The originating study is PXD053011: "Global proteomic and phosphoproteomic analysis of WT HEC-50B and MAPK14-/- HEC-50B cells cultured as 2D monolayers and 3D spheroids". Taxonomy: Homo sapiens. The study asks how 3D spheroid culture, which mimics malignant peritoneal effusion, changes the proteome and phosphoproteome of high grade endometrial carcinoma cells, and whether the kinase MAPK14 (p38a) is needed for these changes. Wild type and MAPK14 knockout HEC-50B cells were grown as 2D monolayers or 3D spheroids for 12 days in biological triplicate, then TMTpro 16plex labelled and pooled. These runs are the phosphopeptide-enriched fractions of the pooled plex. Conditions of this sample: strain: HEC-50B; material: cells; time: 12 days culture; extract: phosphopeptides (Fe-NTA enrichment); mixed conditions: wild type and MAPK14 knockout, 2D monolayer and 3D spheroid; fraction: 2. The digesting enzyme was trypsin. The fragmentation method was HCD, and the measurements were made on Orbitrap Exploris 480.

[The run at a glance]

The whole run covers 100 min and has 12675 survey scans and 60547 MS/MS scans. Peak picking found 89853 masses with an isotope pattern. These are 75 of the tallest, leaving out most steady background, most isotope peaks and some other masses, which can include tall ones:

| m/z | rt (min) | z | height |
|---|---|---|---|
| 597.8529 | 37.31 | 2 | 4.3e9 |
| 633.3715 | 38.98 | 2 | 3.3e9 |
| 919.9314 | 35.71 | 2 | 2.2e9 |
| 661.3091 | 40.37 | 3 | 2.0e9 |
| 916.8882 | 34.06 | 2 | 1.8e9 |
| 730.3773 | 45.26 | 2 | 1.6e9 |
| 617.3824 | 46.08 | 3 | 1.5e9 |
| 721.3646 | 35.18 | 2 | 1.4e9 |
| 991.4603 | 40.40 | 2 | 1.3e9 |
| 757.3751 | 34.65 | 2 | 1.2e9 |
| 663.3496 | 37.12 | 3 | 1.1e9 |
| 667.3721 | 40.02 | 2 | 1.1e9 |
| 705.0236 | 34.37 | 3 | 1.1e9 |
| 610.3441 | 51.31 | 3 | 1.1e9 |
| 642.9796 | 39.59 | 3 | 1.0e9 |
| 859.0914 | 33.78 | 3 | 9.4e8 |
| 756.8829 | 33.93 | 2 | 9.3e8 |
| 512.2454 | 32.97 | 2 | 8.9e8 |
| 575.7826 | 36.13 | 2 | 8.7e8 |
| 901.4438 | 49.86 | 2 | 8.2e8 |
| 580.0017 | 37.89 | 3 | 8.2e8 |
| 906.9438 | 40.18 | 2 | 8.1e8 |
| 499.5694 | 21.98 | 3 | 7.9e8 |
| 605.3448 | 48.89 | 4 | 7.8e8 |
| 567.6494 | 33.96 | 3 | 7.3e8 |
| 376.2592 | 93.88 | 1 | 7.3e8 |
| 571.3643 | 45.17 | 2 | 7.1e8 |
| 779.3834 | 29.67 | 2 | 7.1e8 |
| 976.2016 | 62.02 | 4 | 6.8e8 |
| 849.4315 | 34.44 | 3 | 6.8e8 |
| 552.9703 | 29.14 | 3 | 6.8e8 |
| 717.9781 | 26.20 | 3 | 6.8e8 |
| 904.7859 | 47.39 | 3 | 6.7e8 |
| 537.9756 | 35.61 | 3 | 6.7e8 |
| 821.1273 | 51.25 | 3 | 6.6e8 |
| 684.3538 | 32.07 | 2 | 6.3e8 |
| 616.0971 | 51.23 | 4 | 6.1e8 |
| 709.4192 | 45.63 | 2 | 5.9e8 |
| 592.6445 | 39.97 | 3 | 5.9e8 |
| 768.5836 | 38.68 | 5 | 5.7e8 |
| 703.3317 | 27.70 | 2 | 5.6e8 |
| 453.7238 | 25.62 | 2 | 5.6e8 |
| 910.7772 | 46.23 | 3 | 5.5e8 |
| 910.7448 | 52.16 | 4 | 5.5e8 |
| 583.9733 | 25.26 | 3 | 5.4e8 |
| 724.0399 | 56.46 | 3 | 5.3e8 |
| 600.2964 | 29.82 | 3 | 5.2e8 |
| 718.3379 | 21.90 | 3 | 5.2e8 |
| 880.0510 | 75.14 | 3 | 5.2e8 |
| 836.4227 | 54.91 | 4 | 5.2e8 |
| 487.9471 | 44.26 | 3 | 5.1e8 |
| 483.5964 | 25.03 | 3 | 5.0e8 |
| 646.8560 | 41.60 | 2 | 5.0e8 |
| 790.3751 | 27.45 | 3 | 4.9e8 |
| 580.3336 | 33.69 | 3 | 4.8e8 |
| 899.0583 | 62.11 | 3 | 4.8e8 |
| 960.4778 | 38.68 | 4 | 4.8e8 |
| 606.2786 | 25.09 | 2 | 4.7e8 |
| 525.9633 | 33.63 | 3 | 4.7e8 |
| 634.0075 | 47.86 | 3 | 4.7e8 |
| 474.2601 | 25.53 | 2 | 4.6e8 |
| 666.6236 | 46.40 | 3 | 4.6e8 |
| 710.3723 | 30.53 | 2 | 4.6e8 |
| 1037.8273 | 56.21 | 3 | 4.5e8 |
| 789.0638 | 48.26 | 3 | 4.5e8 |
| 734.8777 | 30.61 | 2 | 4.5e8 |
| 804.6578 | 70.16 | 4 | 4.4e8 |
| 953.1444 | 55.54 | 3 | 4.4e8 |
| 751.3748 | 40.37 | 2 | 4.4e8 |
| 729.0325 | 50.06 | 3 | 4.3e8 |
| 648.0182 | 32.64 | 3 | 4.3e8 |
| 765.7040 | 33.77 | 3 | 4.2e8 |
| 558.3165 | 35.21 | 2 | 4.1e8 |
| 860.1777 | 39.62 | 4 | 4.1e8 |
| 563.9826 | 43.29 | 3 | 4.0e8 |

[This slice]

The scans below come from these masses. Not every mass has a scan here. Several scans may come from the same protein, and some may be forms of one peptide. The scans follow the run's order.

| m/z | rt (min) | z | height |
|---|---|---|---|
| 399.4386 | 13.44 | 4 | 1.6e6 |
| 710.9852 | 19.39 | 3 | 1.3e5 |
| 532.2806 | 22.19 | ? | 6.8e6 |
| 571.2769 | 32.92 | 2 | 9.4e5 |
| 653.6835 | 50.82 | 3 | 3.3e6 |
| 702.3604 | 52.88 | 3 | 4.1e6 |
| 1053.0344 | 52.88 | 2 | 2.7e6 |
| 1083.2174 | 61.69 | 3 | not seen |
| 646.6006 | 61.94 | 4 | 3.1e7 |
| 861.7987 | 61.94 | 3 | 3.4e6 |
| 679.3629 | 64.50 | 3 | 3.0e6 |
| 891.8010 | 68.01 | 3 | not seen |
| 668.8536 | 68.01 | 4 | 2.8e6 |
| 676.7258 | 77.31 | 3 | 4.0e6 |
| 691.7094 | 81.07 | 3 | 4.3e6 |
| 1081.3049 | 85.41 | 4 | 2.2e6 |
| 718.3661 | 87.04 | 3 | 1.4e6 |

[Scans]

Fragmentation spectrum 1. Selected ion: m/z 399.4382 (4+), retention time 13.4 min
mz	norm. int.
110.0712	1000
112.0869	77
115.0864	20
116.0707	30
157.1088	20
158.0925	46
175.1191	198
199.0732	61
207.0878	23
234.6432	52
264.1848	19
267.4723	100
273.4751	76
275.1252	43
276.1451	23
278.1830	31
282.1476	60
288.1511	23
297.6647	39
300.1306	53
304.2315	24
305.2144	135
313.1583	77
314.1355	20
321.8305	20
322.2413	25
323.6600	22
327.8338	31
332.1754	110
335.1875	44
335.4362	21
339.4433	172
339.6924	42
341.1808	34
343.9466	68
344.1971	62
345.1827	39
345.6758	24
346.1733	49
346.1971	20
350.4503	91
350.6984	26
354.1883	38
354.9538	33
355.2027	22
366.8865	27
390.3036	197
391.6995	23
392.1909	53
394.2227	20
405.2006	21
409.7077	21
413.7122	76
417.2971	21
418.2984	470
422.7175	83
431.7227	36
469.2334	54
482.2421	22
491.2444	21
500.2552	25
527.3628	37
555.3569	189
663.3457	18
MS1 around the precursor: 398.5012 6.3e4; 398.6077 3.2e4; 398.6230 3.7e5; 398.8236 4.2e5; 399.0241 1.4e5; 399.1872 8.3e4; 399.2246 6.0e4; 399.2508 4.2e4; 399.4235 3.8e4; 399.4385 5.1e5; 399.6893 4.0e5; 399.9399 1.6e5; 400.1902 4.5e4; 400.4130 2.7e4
Match: no reliable match

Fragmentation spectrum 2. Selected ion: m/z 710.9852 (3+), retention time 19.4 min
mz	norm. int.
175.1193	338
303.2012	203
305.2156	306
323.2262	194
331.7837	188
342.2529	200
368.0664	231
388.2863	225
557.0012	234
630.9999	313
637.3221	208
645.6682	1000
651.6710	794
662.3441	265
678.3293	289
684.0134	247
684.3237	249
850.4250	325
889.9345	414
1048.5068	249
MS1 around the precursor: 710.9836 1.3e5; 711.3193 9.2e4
Match: no confident match

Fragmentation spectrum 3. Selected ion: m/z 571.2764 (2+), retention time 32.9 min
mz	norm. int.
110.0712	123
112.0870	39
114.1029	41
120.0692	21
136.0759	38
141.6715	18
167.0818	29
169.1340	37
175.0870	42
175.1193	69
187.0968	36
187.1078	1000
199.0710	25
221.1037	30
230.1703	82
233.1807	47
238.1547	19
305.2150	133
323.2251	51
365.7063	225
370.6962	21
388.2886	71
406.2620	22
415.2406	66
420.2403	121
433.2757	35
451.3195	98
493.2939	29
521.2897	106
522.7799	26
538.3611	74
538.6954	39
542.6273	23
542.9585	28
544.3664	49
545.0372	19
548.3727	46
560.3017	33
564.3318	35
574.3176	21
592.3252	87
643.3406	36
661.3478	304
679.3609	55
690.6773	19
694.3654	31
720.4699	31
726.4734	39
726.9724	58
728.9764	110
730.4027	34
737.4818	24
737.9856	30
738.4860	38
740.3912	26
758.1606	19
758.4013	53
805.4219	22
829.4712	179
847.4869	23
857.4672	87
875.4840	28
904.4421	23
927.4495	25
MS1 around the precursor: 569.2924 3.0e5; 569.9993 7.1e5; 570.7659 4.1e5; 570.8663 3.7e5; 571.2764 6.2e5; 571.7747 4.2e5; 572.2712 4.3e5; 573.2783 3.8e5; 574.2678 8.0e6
Match: [TMTpro]-DTAS[Phospho]PVPA
ID confidence: 99%
Protein: Distal membrane-arm assembly complex protein 2 (DMAC2, Q9NW81)
Ion assignments: 187.1078 (y2) | 661.3478 (b4-H3PO4) | 305.2150 (cleaved tag) | 420.2403 (b1) | 521.2897 (b2) | 592.3252 (b3) | 857.4672 (b6-H3PO4) | 758.4013 (b5-H3PO4) | 564.3318 (a3) | 493.2939 (a2) | 574.3176 (b3-H2O)

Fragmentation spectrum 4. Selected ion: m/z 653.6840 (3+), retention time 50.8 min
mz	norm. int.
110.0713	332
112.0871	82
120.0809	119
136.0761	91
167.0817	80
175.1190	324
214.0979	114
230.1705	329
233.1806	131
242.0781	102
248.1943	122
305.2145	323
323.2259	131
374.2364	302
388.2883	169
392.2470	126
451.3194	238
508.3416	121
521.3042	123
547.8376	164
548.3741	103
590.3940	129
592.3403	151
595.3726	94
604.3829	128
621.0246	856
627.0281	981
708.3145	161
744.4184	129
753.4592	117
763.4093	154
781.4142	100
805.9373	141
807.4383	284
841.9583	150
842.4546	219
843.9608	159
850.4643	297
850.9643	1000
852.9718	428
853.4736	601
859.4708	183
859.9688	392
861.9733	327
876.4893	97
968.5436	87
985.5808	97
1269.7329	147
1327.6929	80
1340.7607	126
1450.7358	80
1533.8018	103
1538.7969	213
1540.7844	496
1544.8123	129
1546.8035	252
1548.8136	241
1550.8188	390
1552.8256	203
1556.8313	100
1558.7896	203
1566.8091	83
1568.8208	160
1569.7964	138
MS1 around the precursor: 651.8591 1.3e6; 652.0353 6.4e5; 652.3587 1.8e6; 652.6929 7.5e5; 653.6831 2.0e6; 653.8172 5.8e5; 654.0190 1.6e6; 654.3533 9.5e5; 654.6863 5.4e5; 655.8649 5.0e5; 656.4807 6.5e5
Match: [TMTpro]-S[Phospho]FAGNLNTYK[TMTpro]R
ID confidence: 99%
Protein: ATP-dependent 6-phosphofructokinase, platelet type (PFKP, Q01813)
Ion assignments: 621.0246 (precursor-H3PO4³⁺) | 175.1190 (y1) | 305.2145 (cleaved tag) | 763.4093 (b5-H3PO4) | 592.3403 (b3-H3PO4) | 1269.7329 (y8) | 590.3940 (y2-NH3) | 744.4184 (y10²⁺) | 1340.7607 (y9) | 521.3042 (b2-H3PO4) | 120.0809 (immonium F) | 753.4592 (y3-NH3) | 876.4893 (b6-H3PO4) | 985.5808 (y5) | 136.0761 (immonium Y) | 968.5436 (y5-NH3) | 112.0871 (immonium R-NH3)

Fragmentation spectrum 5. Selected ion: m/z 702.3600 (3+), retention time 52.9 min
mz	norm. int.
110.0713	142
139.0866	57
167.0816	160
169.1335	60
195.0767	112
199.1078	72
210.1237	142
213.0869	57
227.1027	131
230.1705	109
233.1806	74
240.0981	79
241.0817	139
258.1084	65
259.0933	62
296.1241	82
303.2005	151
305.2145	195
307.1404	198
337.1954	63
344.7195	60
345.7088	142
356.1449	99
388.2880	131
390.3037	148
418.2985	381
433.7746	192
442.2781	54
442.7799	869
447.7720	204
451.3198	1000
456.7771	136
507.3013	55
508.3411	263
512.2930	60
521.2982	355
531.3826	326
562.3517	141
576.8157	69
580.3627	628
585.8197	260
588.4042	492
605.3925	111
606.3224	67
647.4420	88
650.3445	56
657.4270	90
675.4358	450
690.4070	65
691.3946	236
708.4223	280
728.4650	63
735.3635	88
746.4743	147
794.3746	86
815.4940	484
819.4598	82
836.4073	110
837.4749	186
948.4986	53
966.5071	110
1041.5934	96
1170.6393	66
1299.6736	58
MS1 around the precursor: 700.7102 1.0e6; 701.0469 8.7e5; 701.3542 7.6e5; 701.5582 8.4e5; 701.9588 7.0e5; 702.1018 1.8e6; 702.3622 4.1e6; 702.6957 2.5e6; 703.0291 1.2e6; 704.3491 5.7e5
Match: [TMTpro]-ILGSAS[Phospho]PEEEQEK[TMTpro]
ID confidence: 99%
Protein: SUZ RNA-binding domain-containing (SZRD1, Q7Z422)
Ion assignments: 451.3198 (y1) | 580.3627 (y2) | 588.4042 (b3) | 815.4940 (b6-H3PO4) | 675.4358 (b4) | 418.2985 (b1) | 531.3826 (b2) | 708.4223 (y3) | 691.3946 (y3-NH3) | 305.2145 (cleaved tag) | 390.3037 (a1) | 746.4743 (b5) | 345.7088 (y3-H2O²⁺) | 562.3517 (y2-H2O) | 241.0817 (internal EE-H2O) | 227.1027 (internal PE) | 966.5071 (y5) | 356.1449 (internal PEE) | 1041.5934 (b8-H3PO4) | 657.4270 (b4-H2O) | 647.4420 (a4) | 819.4598 (y4-H2O) | 240.0981 (internal EQ-H2O) | 199.1078 (internal PE-CO) | 1170.6393 (b9-H3PO4) | 258.1084 (internal EQ) | 690.4070 (y3-H2O) | 728.4650 (b5-H2O) | 259.0933 (internal EE) | 1299.6736 (b10-H3PO4) | 948.4986 (y5-H2O)

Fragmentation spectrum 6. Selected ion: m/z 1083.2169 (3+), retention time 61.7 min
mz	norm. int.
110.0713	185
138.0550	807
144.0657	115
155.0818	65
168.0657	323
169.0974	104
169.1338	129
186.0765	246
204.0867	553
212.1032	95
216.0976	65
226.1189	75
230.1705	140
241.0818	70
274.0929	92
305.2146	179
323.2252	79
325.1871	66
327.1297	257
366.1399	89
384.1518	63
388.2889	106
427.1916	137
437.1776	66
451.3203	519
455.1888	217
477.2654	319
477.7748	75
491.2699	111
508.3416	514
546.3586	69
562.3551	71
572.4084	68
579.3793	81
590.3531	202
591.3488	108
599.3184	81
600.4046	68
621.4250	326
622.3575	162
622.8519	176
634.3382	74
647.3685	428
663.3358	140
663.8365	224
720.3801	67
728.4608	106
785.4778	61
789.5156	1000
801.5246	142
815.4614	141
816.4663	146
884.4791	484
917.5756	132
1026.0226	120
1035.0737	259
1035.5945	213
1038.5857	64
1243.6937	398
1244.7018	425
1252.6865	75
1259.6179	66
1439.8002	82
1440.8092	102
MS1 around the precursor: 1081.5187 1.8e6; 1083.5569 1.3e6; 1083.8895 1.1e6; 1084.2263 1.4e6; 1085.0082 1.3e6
Match: [TMTpro]-GDLGPAS[Phospho]PSQELGSQPVPGGDGAPALGK[TMTpro]
ID confidence: 90%
Protein: Taperin (TPRN, Q4KMQ1)
Ion assignments: 789.5156 (y5) | 451.3203 (y1) | 508.3416 (y2) | 884.4791 (b7-H3PO4) | 647.3685 (b4) | 1244.7018 (y11+i) | 1243.6937 (y11) | 621.4250 (y3) | 477.2654 (b2) | 327.1297 (internal PGGD) | 455.1888 (internal PGGDGA) | 590.3531 (b3) | 305.2146 (cleaved tag) | 622.3575 (y11²⁺) | 816.4663 (b6+i) | 815.4614 (b6) | 917.5756 (y7) | 1440.8092 (y13+i) | 212.1032 (internal PGG) | 1439.8002 (y13) | 226.1189 (internal GPA) | 562.3551 (a3) | 325.1871 (internal QPV) | 384.1518 (internal PGGDG)

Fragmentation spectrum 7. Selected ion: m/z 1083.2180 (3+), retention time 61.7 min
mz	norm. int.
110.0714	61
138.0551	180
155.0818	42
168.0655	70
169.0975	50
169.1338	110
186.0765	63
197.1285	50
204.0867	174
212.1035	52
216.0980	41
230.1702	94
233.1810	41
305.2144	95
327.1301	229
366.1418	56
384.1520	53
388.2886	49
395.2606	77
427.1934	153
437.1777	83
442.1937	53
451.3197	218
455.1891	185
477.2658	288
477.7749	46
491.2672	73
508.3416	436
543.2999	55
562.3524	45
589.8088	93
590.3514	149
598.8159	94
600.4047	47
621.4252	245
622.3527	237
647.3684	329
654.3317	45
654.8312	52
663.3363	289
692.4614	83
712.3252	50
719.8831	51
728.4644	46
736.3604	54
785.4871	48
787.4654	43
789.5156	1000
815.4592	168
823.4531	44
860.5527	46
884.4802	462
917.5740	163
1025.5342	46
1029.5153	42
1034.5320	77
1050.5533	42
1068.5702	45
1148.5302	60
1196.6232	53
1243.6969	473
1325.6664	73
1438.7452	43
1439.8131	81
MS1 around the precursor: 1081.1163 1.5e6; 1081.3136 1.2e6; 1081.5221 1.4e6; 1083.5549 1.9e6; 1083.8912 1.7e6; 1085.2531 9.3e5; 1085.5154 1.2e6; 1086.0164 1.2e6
The same precursor as scan 6 and at about the same time. Recurring here: that scan's y1, y2, y3, y5, y7, y11, y11²⁺ and y13.
Match: [TMTpro]-GDLGPAS[Phospho]PSQELGSQPVPGGDGAPALGK[TMTpro]
ID confidence: 99%
Protein: Taperin (TPRN, Q4KMQ1)
Ion assignments: 789.5156 (y5) | 1243.6969 (y11) | 884.4802 (b7-H3PO4) | 508.3416 (y2) | 647.3684 (b4) | 477.2658 (b2) | 621.4252 (y3) | 622.3527 (y11²⁺) | 327.1301 (internal PGGD) | 451.3197 (y1) | 455.1891 (internal PGGDGA) | 815.4592 (b6) | 917.5740 (y7) | 590.3514 (b3) | 169.1338 (internal PV-CO) | 305.2144 (cleaved tag) | 692.4614 (y4) | 1439.8131 (y13) | 395.2606 (y5²⁺) | 1325.6664 (b11-H3PO4) | 1148.5302 (b9-H2O) | 442.1937 (internal PSQE) | 384.1520 (internal PGGDG) | 1196.6232 (b10-H3PO4) | 212.1035 (internal PGG) | 169.0975 (internal PA) | 197.1285 (internal PV) | 860.5527 (y6) | 1068.5702 (b9-H3PO4) | 562.3524 (a3) | 787.4654 (a6) | 1438.7452 (b12-H3PO4) | 155.0818 (internal GP) | 1050.5533 (precursor-H3PO4³⁺) | 216.0980 (internal SQ)

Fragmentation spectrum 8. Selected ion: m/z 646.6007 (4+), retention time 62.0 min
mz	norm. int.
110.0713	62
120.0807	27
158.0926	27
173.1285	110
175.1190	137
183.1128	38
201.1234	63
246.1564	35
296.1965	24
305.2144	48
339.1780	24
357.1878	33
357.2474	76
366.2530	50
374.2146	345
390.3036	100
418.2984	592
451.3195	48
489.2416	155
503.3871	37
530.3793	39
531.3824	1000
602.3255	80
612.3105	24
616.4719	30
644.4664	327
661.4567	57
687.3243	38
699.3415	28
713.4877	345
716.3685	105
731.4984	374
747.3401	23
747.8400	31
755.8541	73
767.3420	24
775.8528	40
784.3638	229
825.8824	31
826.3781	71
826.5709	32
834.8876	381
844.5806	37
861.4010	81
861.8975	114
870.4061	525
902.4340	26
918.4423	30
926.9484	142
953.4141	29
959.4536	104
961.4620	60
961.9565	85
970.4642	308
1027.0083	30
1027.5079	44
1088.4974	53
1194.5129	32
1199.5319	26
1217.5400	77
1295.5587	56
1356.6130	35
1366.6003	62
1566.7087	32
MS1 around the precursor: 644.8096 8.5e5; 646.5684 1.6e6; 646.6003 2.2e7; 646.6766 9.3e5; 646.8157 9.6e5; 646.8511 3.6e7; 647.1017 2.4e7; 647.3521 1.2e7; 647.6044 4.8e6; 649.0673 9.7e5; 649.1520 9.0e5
Match: [TMTpro]-ILISLATGHREEGGENLDQAR
ID confidence: 99%
Protein: Annexin A6 (ANXA6, P08133)
Ion assignments: 531.3824 (b2) | 418.2984 (b1) | 870.4061 (y16²⁺) | 834.8876 (y15²⁺) | 731.4984 (b4) | 374.2146 (y3) | 713.4877 (b4-H2O) | 644.4664 (b3) | 970.4642 (y18²⁺) | 784.3638 (y14²⁺) | 489.2416 (y4) | 926.9484 (y17²⁺) | 175.1190 (y1) | 861.8975 (y16-NH3²⁺) | 173.1285 (internal IS-CO) | 716.3685 (y6) | 959.4536 (y9) | 390.3036 (a1) | 961.9565 (y18-NH3²⁺) | 861.4010 (y16-H2O²⁺) | 602.3255 (y5) | 1217.5400 (y11) | 755.8541 (y13²⁺) | 826.3781 (y15-NH3²⁺) | 201.1234 (internal IS) | 110.0713 (immonium H) | 961.4620 (y18-H2O²⁺) | 1088.4974 (y10) | 305.2144 (cleaved tag) | 1027.5079 (y19²⁺+i) | 775.8528 (y14-NH3²⁺) | 183.1128 (internal IS-H2O) | 687.3243 (y12²⁺) | 503.3871 (a2) | 844.5806 (b5) | 246.1564 (y2) | 1356.6130 (y12-NH3) | 357.1878 (y3-NH3) | 826.5709 (b5-H2O) | 825.8824 (y15-H2O²⁺) | 747.8400 (y13-NH3²⁺+i) | 918.4423 (y17-NH3²⁺) | 616.4719 (a3) | 1027.0083 (y19²⁺) | 699.3415 (y6-NH3) | 158.0926 (y1-NH3) | 902.4340 (y8) | 1199.5319 (y11-H2O) | 747.3401 (y13-NH3²⁺)

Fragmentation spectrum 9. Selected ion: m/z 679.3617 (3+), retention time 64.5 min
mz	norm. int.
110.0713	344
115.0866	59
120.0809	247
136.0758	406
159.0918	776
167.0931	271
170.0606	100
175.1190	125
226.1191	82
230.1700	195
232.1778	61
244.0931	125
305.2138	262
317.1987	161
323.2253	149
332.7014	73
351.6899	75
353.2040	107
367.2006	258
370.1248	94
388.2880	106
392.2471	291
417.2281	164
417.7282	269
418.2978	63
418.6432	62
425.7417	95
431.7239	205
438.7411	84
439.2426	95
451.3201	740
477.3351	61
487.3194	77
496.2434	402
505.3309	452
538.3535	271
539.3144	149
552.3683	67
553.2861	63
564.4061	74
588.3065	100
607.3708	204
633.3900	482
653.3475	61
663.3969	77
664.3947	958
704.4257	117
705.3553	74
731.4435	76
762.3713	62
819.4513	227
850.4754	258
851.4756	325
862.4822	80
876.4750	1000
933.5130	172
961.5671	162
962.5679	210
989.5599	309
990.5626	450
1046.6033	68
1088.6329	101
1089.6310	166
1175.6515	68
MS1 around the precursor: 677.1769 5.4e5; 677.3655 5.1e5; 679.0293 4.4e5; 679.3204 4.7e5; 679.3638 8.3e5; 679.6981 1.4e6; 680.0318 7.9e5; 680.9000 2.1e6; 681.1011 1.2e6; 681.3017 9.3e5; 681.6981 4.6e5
Match: [TMTpro]-SIQADGLVWGS[Phospho]SK[TMTpro]
ID confidence: 98%
Protein: Elongation factor 1-beta (EEF1B2, P24534)
Ion assignments: 876.4750 (b6) | 664.3947 (y4-H3PO4) | 159.0918 (immonium W) | 451.3201 (y1) | 633.3900 (b3) | 505.3309 (b2) | 989.5599 (b7) | 392.2471 (b1) | 538.3535 (y2) | 305.2138 (cleaved tag) | 850.4754 (y5-H3PO4) | 819.4513 (b5) | 607.3708 (y3-H3PO4) | 961.5671 (a7) | 244.0931 (internal ADG) | 704.4257 (b4) | 1088.6329 (b8) | 425.7417 (y5-H3PO4²⁺) | 487.3194 (b2-H2O) | 705.3553 (y3) | 332.7014 (y4-H3PO4²⁺) | 762.3713 (y4) | 477.3351 (a2)

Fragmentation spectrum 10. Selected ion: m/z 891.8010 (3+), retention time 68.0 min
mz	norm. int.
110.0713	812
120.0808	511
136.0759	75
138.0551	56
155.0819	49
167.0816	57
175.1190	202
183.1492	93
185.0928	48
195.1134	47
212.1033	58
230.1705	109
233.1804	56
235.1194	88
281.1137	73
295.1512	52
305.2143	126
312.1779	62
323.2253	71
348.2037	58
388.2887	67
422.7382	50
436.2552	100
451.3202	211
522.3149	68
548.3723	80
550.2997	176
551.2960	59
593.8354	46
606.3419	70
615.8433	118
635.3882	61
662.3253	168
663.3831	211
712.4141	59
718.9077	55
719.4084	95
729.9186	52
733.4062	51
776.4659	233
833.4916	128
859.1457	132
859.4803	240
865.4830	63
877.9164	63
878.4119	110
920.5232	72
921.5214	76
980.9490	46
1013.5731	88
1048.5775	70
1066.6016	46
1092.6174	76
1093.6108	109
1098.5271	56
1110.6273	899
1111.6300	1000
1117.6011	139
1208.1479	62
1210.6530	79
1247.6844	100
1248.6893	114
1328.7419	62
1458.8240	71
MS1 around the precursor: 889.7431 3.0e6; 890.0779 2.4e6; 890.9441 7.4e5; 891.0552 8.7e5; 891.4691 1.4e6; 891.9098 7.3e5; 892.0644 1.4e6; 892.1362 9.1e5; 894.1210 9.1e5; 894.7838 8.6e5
Match: [TMTpro]-MNILGSQS[Phospho]PLHPSTLSTVIHR selected as M+1
ID confidence: 99%
Protein: Growth factor receptor-bound protein 10 (GRB10, Q13322)
Ion assignments: 1111.6300 (y10+i) | 1110.6273 (y10) | 110.0713 (immonium H) | 776.4659 (b4) | 663.3831 (b3) | 175.1190 (y1) | 550.2997 (b2) | 1117.6011 (b8-H3PO4) | 833.4916 (b5) | 305.2143 (cleaved tag) | 1248.6893 (y11+i) | 1093.6108 (y10-NH3) | 436.2552 (b1) | 1247.6844 (y11) | 1013.5731 (y9) | 235.1194 (internal HP) | 921.5214 (b6+i) | 1092.6174 (y10-H2O) | 920.5232 (b6) | 1048.5775 (b7) | 312.1779 (y2) | 635.3882 (a3) | 712.4141 (y6) | 348.2037 (internal PLH) | 167.0816 (internal PS-H2O) | 295.1512 (y2-NH3) | 185.0928 (internal PS)

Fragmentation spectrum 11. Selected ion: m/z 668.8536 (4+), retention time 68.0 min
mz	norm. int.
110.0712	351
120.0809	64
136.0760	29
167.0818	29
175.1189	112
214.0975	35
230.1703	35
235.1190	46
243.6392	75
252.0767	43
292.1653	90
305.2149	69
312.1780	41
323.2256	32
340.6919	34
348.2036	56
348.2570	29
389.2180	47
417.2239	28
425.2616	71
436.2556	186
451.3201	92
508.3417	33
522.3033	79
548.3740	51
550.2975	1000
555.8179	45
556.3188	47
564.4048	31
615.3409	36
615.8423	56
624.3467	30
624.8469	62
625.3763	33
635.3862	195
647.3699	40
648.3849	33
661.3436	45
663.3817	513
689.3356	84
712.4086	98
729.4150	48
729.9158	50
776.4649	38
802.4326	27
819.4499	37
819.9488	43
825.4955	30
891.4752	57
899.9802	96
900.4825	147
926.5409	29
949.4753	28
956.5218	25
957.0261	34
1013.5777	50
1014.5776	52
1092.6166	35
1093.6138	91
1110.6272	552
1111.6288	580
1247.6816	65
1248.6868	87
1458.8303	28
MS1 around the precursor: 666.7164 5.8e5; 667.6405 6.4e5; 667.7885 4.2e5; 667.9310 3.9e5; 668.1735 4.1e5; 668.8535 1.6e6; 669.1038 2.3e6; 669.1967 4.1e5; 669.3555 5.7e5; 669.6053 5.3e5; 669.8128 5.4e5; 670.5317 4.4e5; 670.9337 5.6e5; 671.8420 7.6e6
Match: [TMTpro]-MNILGSQS[Phospho]PLHPSTLSTVIHR
ID confidence: 75%
Runners-up: [TMTpro]-MNILGS[Phospho]QSPLHPSTLSTVIHR (confidence 25%)
Protein: Growth factor receptor-bound protein 10 (GRB10, Q13322)
Ion assignments (best match): 550.2975 (b2) | 1111.6288 (y10+i) | 1110.6272 (y10) | 663.3817 (b3) | 110.0712 (immonium H) | 635.3862 (a3) | 436.2556 (b1) | 900.4825 (y17-H3PO4²⁺+i) | 175.1189 (y1) | 712.4086 (y6) | 899.9802 (y17-H3PO4²⁺) | 1248.6868 (y11+i) | 522.3033 (a2) | 425.2616 (y3) | 305.2149 (cleaved tag) | 1247.6816 (y11) | 348.2036 (internal PLH) | 1014.5776 (y9+i) | 1013.5777 (y9) | 729.9158 (y13²⁺+i) | 729.4150 (y13²⁺) | 556.3188 (y10²⁺+i) | 235.1190 (internal HP) | 555.8179 (y10²⁺) | 312.1780 (y2) | 776.4649 (b4) | 615.3409 (y11-H2O²⁺) | 1092.6166 (y10-H2O) | 957.0261 (y18-H3PO4²⁺+i) | 625.3763 (y5) | 825.4955 (y7) | 624.3467 (y11²⁺) | 926.5409 (y8) | 956.5218 (y18-H3PO4²⁺)

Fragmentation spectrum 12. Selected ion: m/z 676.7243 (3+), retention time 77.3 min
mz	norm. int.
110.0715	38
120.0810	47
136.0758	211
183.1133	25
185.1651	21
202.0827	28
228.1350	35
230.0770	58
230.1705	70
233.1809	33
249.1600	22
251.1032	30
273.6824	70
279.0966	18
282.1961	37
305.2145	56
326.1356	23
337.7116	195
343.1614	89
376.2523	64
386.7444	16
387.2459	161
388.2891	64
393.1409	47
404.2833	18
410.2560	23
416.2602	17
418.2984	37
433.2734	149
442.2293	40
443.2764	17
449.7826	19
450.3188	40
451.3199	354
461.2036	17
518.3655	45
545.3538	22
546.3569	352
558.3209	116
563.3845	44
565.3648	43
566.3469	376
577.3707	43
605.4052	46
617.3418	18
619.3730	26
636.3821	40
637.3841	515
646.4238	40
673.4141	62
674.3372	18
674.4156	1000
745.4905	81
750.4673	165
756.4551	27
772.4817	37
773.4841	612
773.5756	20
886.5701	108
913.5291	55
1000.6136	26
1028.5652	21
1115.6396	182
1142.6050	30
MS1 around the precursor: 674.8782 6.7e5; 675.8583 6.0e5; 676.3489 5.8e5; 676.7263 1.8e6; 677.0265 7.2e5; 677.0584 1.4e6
Match: [TMTpro]-AGLQVLNDYLADK[TMTpro]
ID confidence: 99%
Protein: Elongation factor 1-beta (EEF1B2, P24534)
Ion assignments: 674.4156 (b4) | 773.4841 (b5) | 637.3841 (y3) | 566.3469 (y2) | 451.3199 (y1) | 546.3569 (b3) | 136.0758 (immonium Y) | 1115.6396 (b8) | 750.4673 (y4) | 433.2734 (b2) | 886.5701 (b6) | 343.1614 (internal LND) | 745.4905 (a5) | 376.2523 (b1) | 230.0770 (internal ND) | 305.2145 (cleaved tag) | 913.5291 (y5) | 393.1409 (internal NDY) | 518.3655 (a3) | 646.4238 (a4) | 442.2293 (internal VLND) | 228.1350 (internal QV) | 1142.6050 (y7) | 251.1032 (internal DY-CO) | 202.0827 (internal ND-CO) | 756.4551 (b5-NH3) | 619.3730 (y3-H2O) | 1000.6136 (b7) | 1028.5652 (y6) | 279.0966 (internal DY)

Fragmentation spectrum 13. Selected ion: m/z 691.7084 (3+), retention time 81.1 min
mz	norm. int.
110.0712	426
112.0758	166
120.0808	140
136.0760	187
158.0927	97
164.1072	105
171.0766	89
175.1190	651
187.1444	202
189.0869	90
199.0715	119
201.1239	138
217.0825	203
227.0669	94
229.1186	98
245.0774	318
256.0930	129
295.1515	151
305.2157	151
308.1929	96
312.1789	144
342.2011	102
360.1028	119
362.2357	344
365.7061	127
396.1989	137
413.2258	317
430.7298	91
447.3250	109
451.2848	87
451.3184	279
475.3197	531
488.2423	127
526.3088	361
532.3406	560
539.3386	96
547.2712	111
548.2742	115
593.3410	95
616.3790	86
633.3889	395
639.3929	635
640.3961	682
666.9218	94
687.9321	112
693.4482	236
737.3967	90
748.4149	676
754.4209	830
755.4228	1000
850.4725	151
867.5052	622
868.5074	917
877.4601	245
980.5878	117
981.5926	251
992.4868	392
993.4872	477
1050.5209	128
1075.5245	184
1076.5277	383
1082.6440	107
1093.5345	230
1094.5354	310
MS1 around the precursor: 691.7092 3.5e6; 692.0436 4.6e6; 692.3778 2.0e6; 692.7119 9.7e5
Match: [TMTpro]-GLGTDEDTIIDIITHR
ID confidence: 99%
Protein: Annexin A6 (ANXA6, P08133)
Ion assignments: 754.4209 (y6) | 748.4149 (b5) | 175.1190 (y1) | 639.3929 (y5) | 867.5052 (y7) | 532.3406 (b3) | 475.3197 (b2) | 993.4872 (b7+i) | 110.0712 (immonium H) | 633.3889 (b4) | 992.4868 (b7) | 526.3088 (y4) | 362.2357 (b1) | 245.0774 (internal DE) | 413.2258 (y3) | 1094.5354 (b8+i) | 877.4601 (b6) | 1093.5345 (b8) | 217.0825 (internal TD) | 1075.5245 (b8-H2O) | 305.2157 (cleaved tag) | 850.4725 (y7-NH3) | 295.1515 (y2-NH3) | 312.1789 (y2) | 201.1239 (internal ID-CO) | 396.1989 (y3-NH3) | 360.1028 (internal DED) | 199.0715 (internal TD-H2O) | 980.5878 (y8) | 447.3250 (a2) | 342.2011 (internal IID) | 229.1186 (internal ID) | 158.0927 (y1-NH3) | 227.0669 (internal DE-H2O) | 737.3967 (y6-NH3) | 189.0869 (internal TD-CO)

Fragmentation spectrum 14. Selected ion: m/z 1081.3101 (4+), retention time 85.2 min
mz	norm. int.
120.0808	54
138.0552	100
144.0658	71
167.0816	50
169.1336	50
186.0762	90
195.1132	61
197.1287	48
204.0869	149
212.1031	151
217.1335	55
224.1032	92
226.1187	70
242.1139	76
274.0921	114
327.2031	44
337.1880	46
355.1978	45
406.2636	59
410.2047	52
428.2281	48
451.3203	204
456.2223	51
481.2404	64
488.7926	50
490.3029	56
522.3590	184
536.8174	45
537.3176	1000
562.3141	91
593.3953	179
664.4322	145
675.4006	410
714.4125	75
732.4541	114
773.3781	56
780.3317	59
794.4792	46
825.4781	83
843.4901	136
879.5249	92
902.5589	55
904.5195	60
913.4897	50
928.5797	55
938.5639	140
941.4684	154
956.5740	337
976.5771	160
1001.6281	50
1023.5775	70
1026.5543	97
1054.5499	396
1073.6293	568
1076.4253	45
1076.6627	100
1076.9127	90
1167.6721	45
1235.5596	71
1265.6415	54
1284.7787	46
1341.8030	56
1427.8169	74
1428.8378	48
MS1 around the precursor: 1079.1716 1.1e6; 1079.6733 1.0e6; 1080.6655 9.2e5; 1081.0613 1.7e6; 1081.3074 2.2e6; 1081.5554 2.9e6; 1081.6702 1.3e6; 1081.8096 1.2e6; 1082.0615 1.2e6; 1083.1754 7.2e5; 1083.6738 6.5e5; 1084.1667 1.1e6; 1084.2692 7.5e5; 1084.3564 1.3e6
Match: [TMTpro]-TSS[Phospho]LPAIPNPFPELC[Carbamidomethyl]GPGS[Phospho]PPVLTPGSLPPSQAAAK[TMTpro] selected as M+1
ID confidence: 40%
Runners-up: [TMTpro]-TS[Phospho]SLPAIPNPFPELC[Carbamidomethyl]GPGS[Phospho]PPVLTPGSLPPSQAAAK[TMTpro] selected as M+1 (confidence 30%); [TMTpro]-TSS[Phospho]LPAIPNPFPELC[Carbamidomethyl]GPGSPPVLT[Phospho]PGSLPPSQAAAK[TMTpro] selected as M+1 (confidence 10%); [TMTpro]-TS[Phospho]SLPAIPNPFPELC[Carbamidomethyl]GPGSPPVLT[Phospho]PGSLPPSQAAAK[TMTpro] selected as M+1 (confidence 10%)
Protein: Growth factor receptor-bound protein 10 (GRB10, Q13322)
Ion assignments (best match): 537.3176 (y8²⁺) | 1073.6293 (y8) | 675.4006 (b4-H3PO4) | 1054.5499 (b7) | 956.5740 (b7-H3PO4) | 451.3203 (y1) | 522.3590 (y2) | 593.3953 (y3) | 976.5771 (y7) | 941.4684 (b6) | 212.1031 (internal PN) | 664.4322 (y4) | 843.4901 (b6-H3PO4) | 1026.5543 (a7) | 224.1032 (internal PGS-H2O) | 879.5249 (y6) | 562.3141 (b3-H3PO4) | 242.1139 (internal PGS) | 714.4125 (y12²⁺) | 1427.8169 (y12) | 481.2404 (internal PPSQA) | 195.1132 (internal PP) | 406.2636 (b1) | 773.3781 (b4) | 1265.6415 (b9) | 120.0808 (immonium F) | 410.2047 (internal PPSQ) | 456.2223 (internal PNPF) | 169.1336 (internal PV-CO) | 488.7926 (y7²⁺) | 197.1287 (internal PV) | 1167.6721 (b9-H3PO4) | 355.1978 (internal PGSL)

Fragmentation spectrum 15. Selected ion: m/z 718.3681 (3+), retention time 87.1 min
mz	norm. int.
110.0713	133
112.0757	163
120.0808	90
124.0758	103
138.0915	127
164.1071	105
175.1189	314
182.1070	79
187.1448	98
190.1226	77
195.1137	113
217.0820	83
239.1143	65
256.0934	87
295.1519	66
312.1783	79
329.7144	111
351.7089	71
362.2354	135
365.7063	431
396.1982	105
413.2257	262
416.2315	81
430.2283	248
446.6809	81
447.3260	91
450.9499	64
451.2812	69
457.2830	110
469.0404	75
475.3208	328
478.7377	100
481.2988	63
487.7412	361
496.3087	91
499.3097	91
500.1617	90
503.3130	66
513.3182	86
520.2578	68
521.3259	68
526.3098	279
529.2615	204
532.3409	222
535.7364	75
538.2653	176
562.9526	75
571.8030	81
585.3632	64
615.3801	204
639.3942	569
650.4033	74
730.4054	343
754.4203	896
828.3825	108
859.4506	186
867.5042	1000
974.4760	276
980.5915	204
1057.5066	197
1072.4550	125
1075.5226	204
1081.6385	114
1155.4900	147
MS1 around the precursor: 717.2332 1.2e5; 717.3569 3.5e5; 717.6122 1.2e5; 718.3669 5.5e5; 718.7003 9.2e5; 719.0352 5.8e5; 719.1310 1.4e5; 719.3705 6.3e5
Against scan 13, the neutral mass is about 79.98 Da heavier. Shared peaks include scan 13's y1, y2, y3, y4, y5, y6, y7 and y8. Shifted by that mass: scan 13's b5 to 828.3825, b7 to 1072.4550.
Match: [TMTpro]-GLGT[Phospho]DEDTIIDIITHR
ID confidence: 99%
Protein: Annexin A6 (ANXA6, P08133)
Ion assignments: 867.5042 (y7) | 754.4203 (y6) | 639.3942 (y5) | 730.4054 (b5-H3PO4) | 475.3208 (b2) | 175.1189 (y1) | 526.3098 (y4) | 974.4760 (b7-H3PO4) | 413.2257 (y3) | 532.3409 (b3) | 1075.5226 (b8-H3PO4) | 615.3801 (b4-H3PO4) | 980.5915 (y8) | 859.4506 (b6-H3PO4) | 1155.4900 (b8-H2O) | 362.2354 (b1) | 110.0713 (immonium H) | 1072.4550 (b7) | 1081.6385 (y9) | 828.3825 (b5) | 396.1982 (y3-NH3) | 447.3260 (a2) | 217.0820 (internal DT) | 312.1783 (y2) | 295.1519 (y2-NH3) | 239.1143 (internal TH)

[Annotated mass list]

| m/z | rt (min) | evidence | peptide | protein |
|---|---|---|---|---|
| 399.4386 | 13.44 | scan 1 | unassigned | - |
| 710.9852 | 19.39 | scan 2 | unassigned | - |
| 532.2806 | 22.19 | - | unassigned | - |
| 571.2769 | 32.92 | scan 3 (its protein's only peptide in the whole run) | [TMTpro]-DTAS[Phospho]PVPA | DMAC2 (rests on one peptide) |
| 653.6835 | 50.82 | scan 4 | [TMTpro]-S[Phospho]FAGNLNTYK[TMTpro]R | PFKP |
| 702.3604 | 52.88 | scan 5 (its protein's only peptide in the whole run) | [TMTpro]-ILGSAS[Phospho]PEEEQEK[TMTpro] | SZRD1 (rests on one peptide) |
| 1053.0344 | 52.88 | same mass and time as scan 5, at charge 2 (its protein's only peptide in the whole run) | [TMTpro]-ILGSAS[Phospho]PEEEQEK[TMTpro] | SZRD1 (rests on one peptide) |
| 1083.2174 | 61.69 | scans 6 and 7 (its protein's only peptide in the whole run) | [TMTpro]-GDLGPAS[Phospho]PSQELGSQPVPGGDGAPALGK[TMTpro] | TPRN (rests on one peptide) |
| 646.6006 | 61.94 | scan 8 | [TMTpro]-ILISLATGHREEGGENLDQAR | ANXA6 |
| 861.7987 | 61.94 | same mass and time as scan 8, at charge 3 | [TMTpro]-ILISLATGHREEGGENLDQAR | ANXA6 |
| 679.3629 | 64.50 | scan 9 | [TMTpro]-SIQADGLVWGS[Phospho]SK[TMTpro] | EEF1B2 |
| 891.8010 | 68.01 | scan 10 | [TMTpro]-MNILGSQS[Phospho]PLHPSTLSTVIHR selected as M+1 | GRB10 |
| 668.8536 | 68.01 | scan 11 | [TMTpro]-MNILGSQS[Phospho]PLHPSTLSTVIHR (site uncertain) | GRB10 |
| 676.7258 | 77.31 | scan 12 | [TMTpro]-AGLQVLNDYLADK[TMTpro] | EEF1B2 |
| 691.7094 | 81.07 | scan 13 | [TMTpro]-GLGTDEDTIIDIITHR | ANXA6 |
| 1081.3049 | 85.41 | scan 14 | [TMTpro]-TSS[Phospho]LPAIPNPFPELC[Carbamidomethyl]GPGS[Phospho]PPVLTPGSLPPSQAAAK[TMTpro] selected as M+1 (site uncertain) | GRB10 |
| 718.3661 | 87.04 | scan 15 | [TMTpro]-GLGT[Phospho]DEDTIIDIITHR | ANXA6 |

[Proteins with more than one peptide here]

- Scans 8, 13 and 15: 2 peptides of Annexin A6 (ANXA6, P08133). These scans cover residues 378-393 and 500-520 of its 673 residues.
- Scans 9 and 12: 2 peptides of Elongation factor 1-beta (EEF1B2, P24534). These scans cover residues 10-22 and 164-176 of its 225 residues.
- Scans 10, 11 and 14: 2 peptides of Growth factor receptor-bound protein 10 (GRB10, Q13322). These scans cover residues 132-167 and 469-489 of its 594 residues.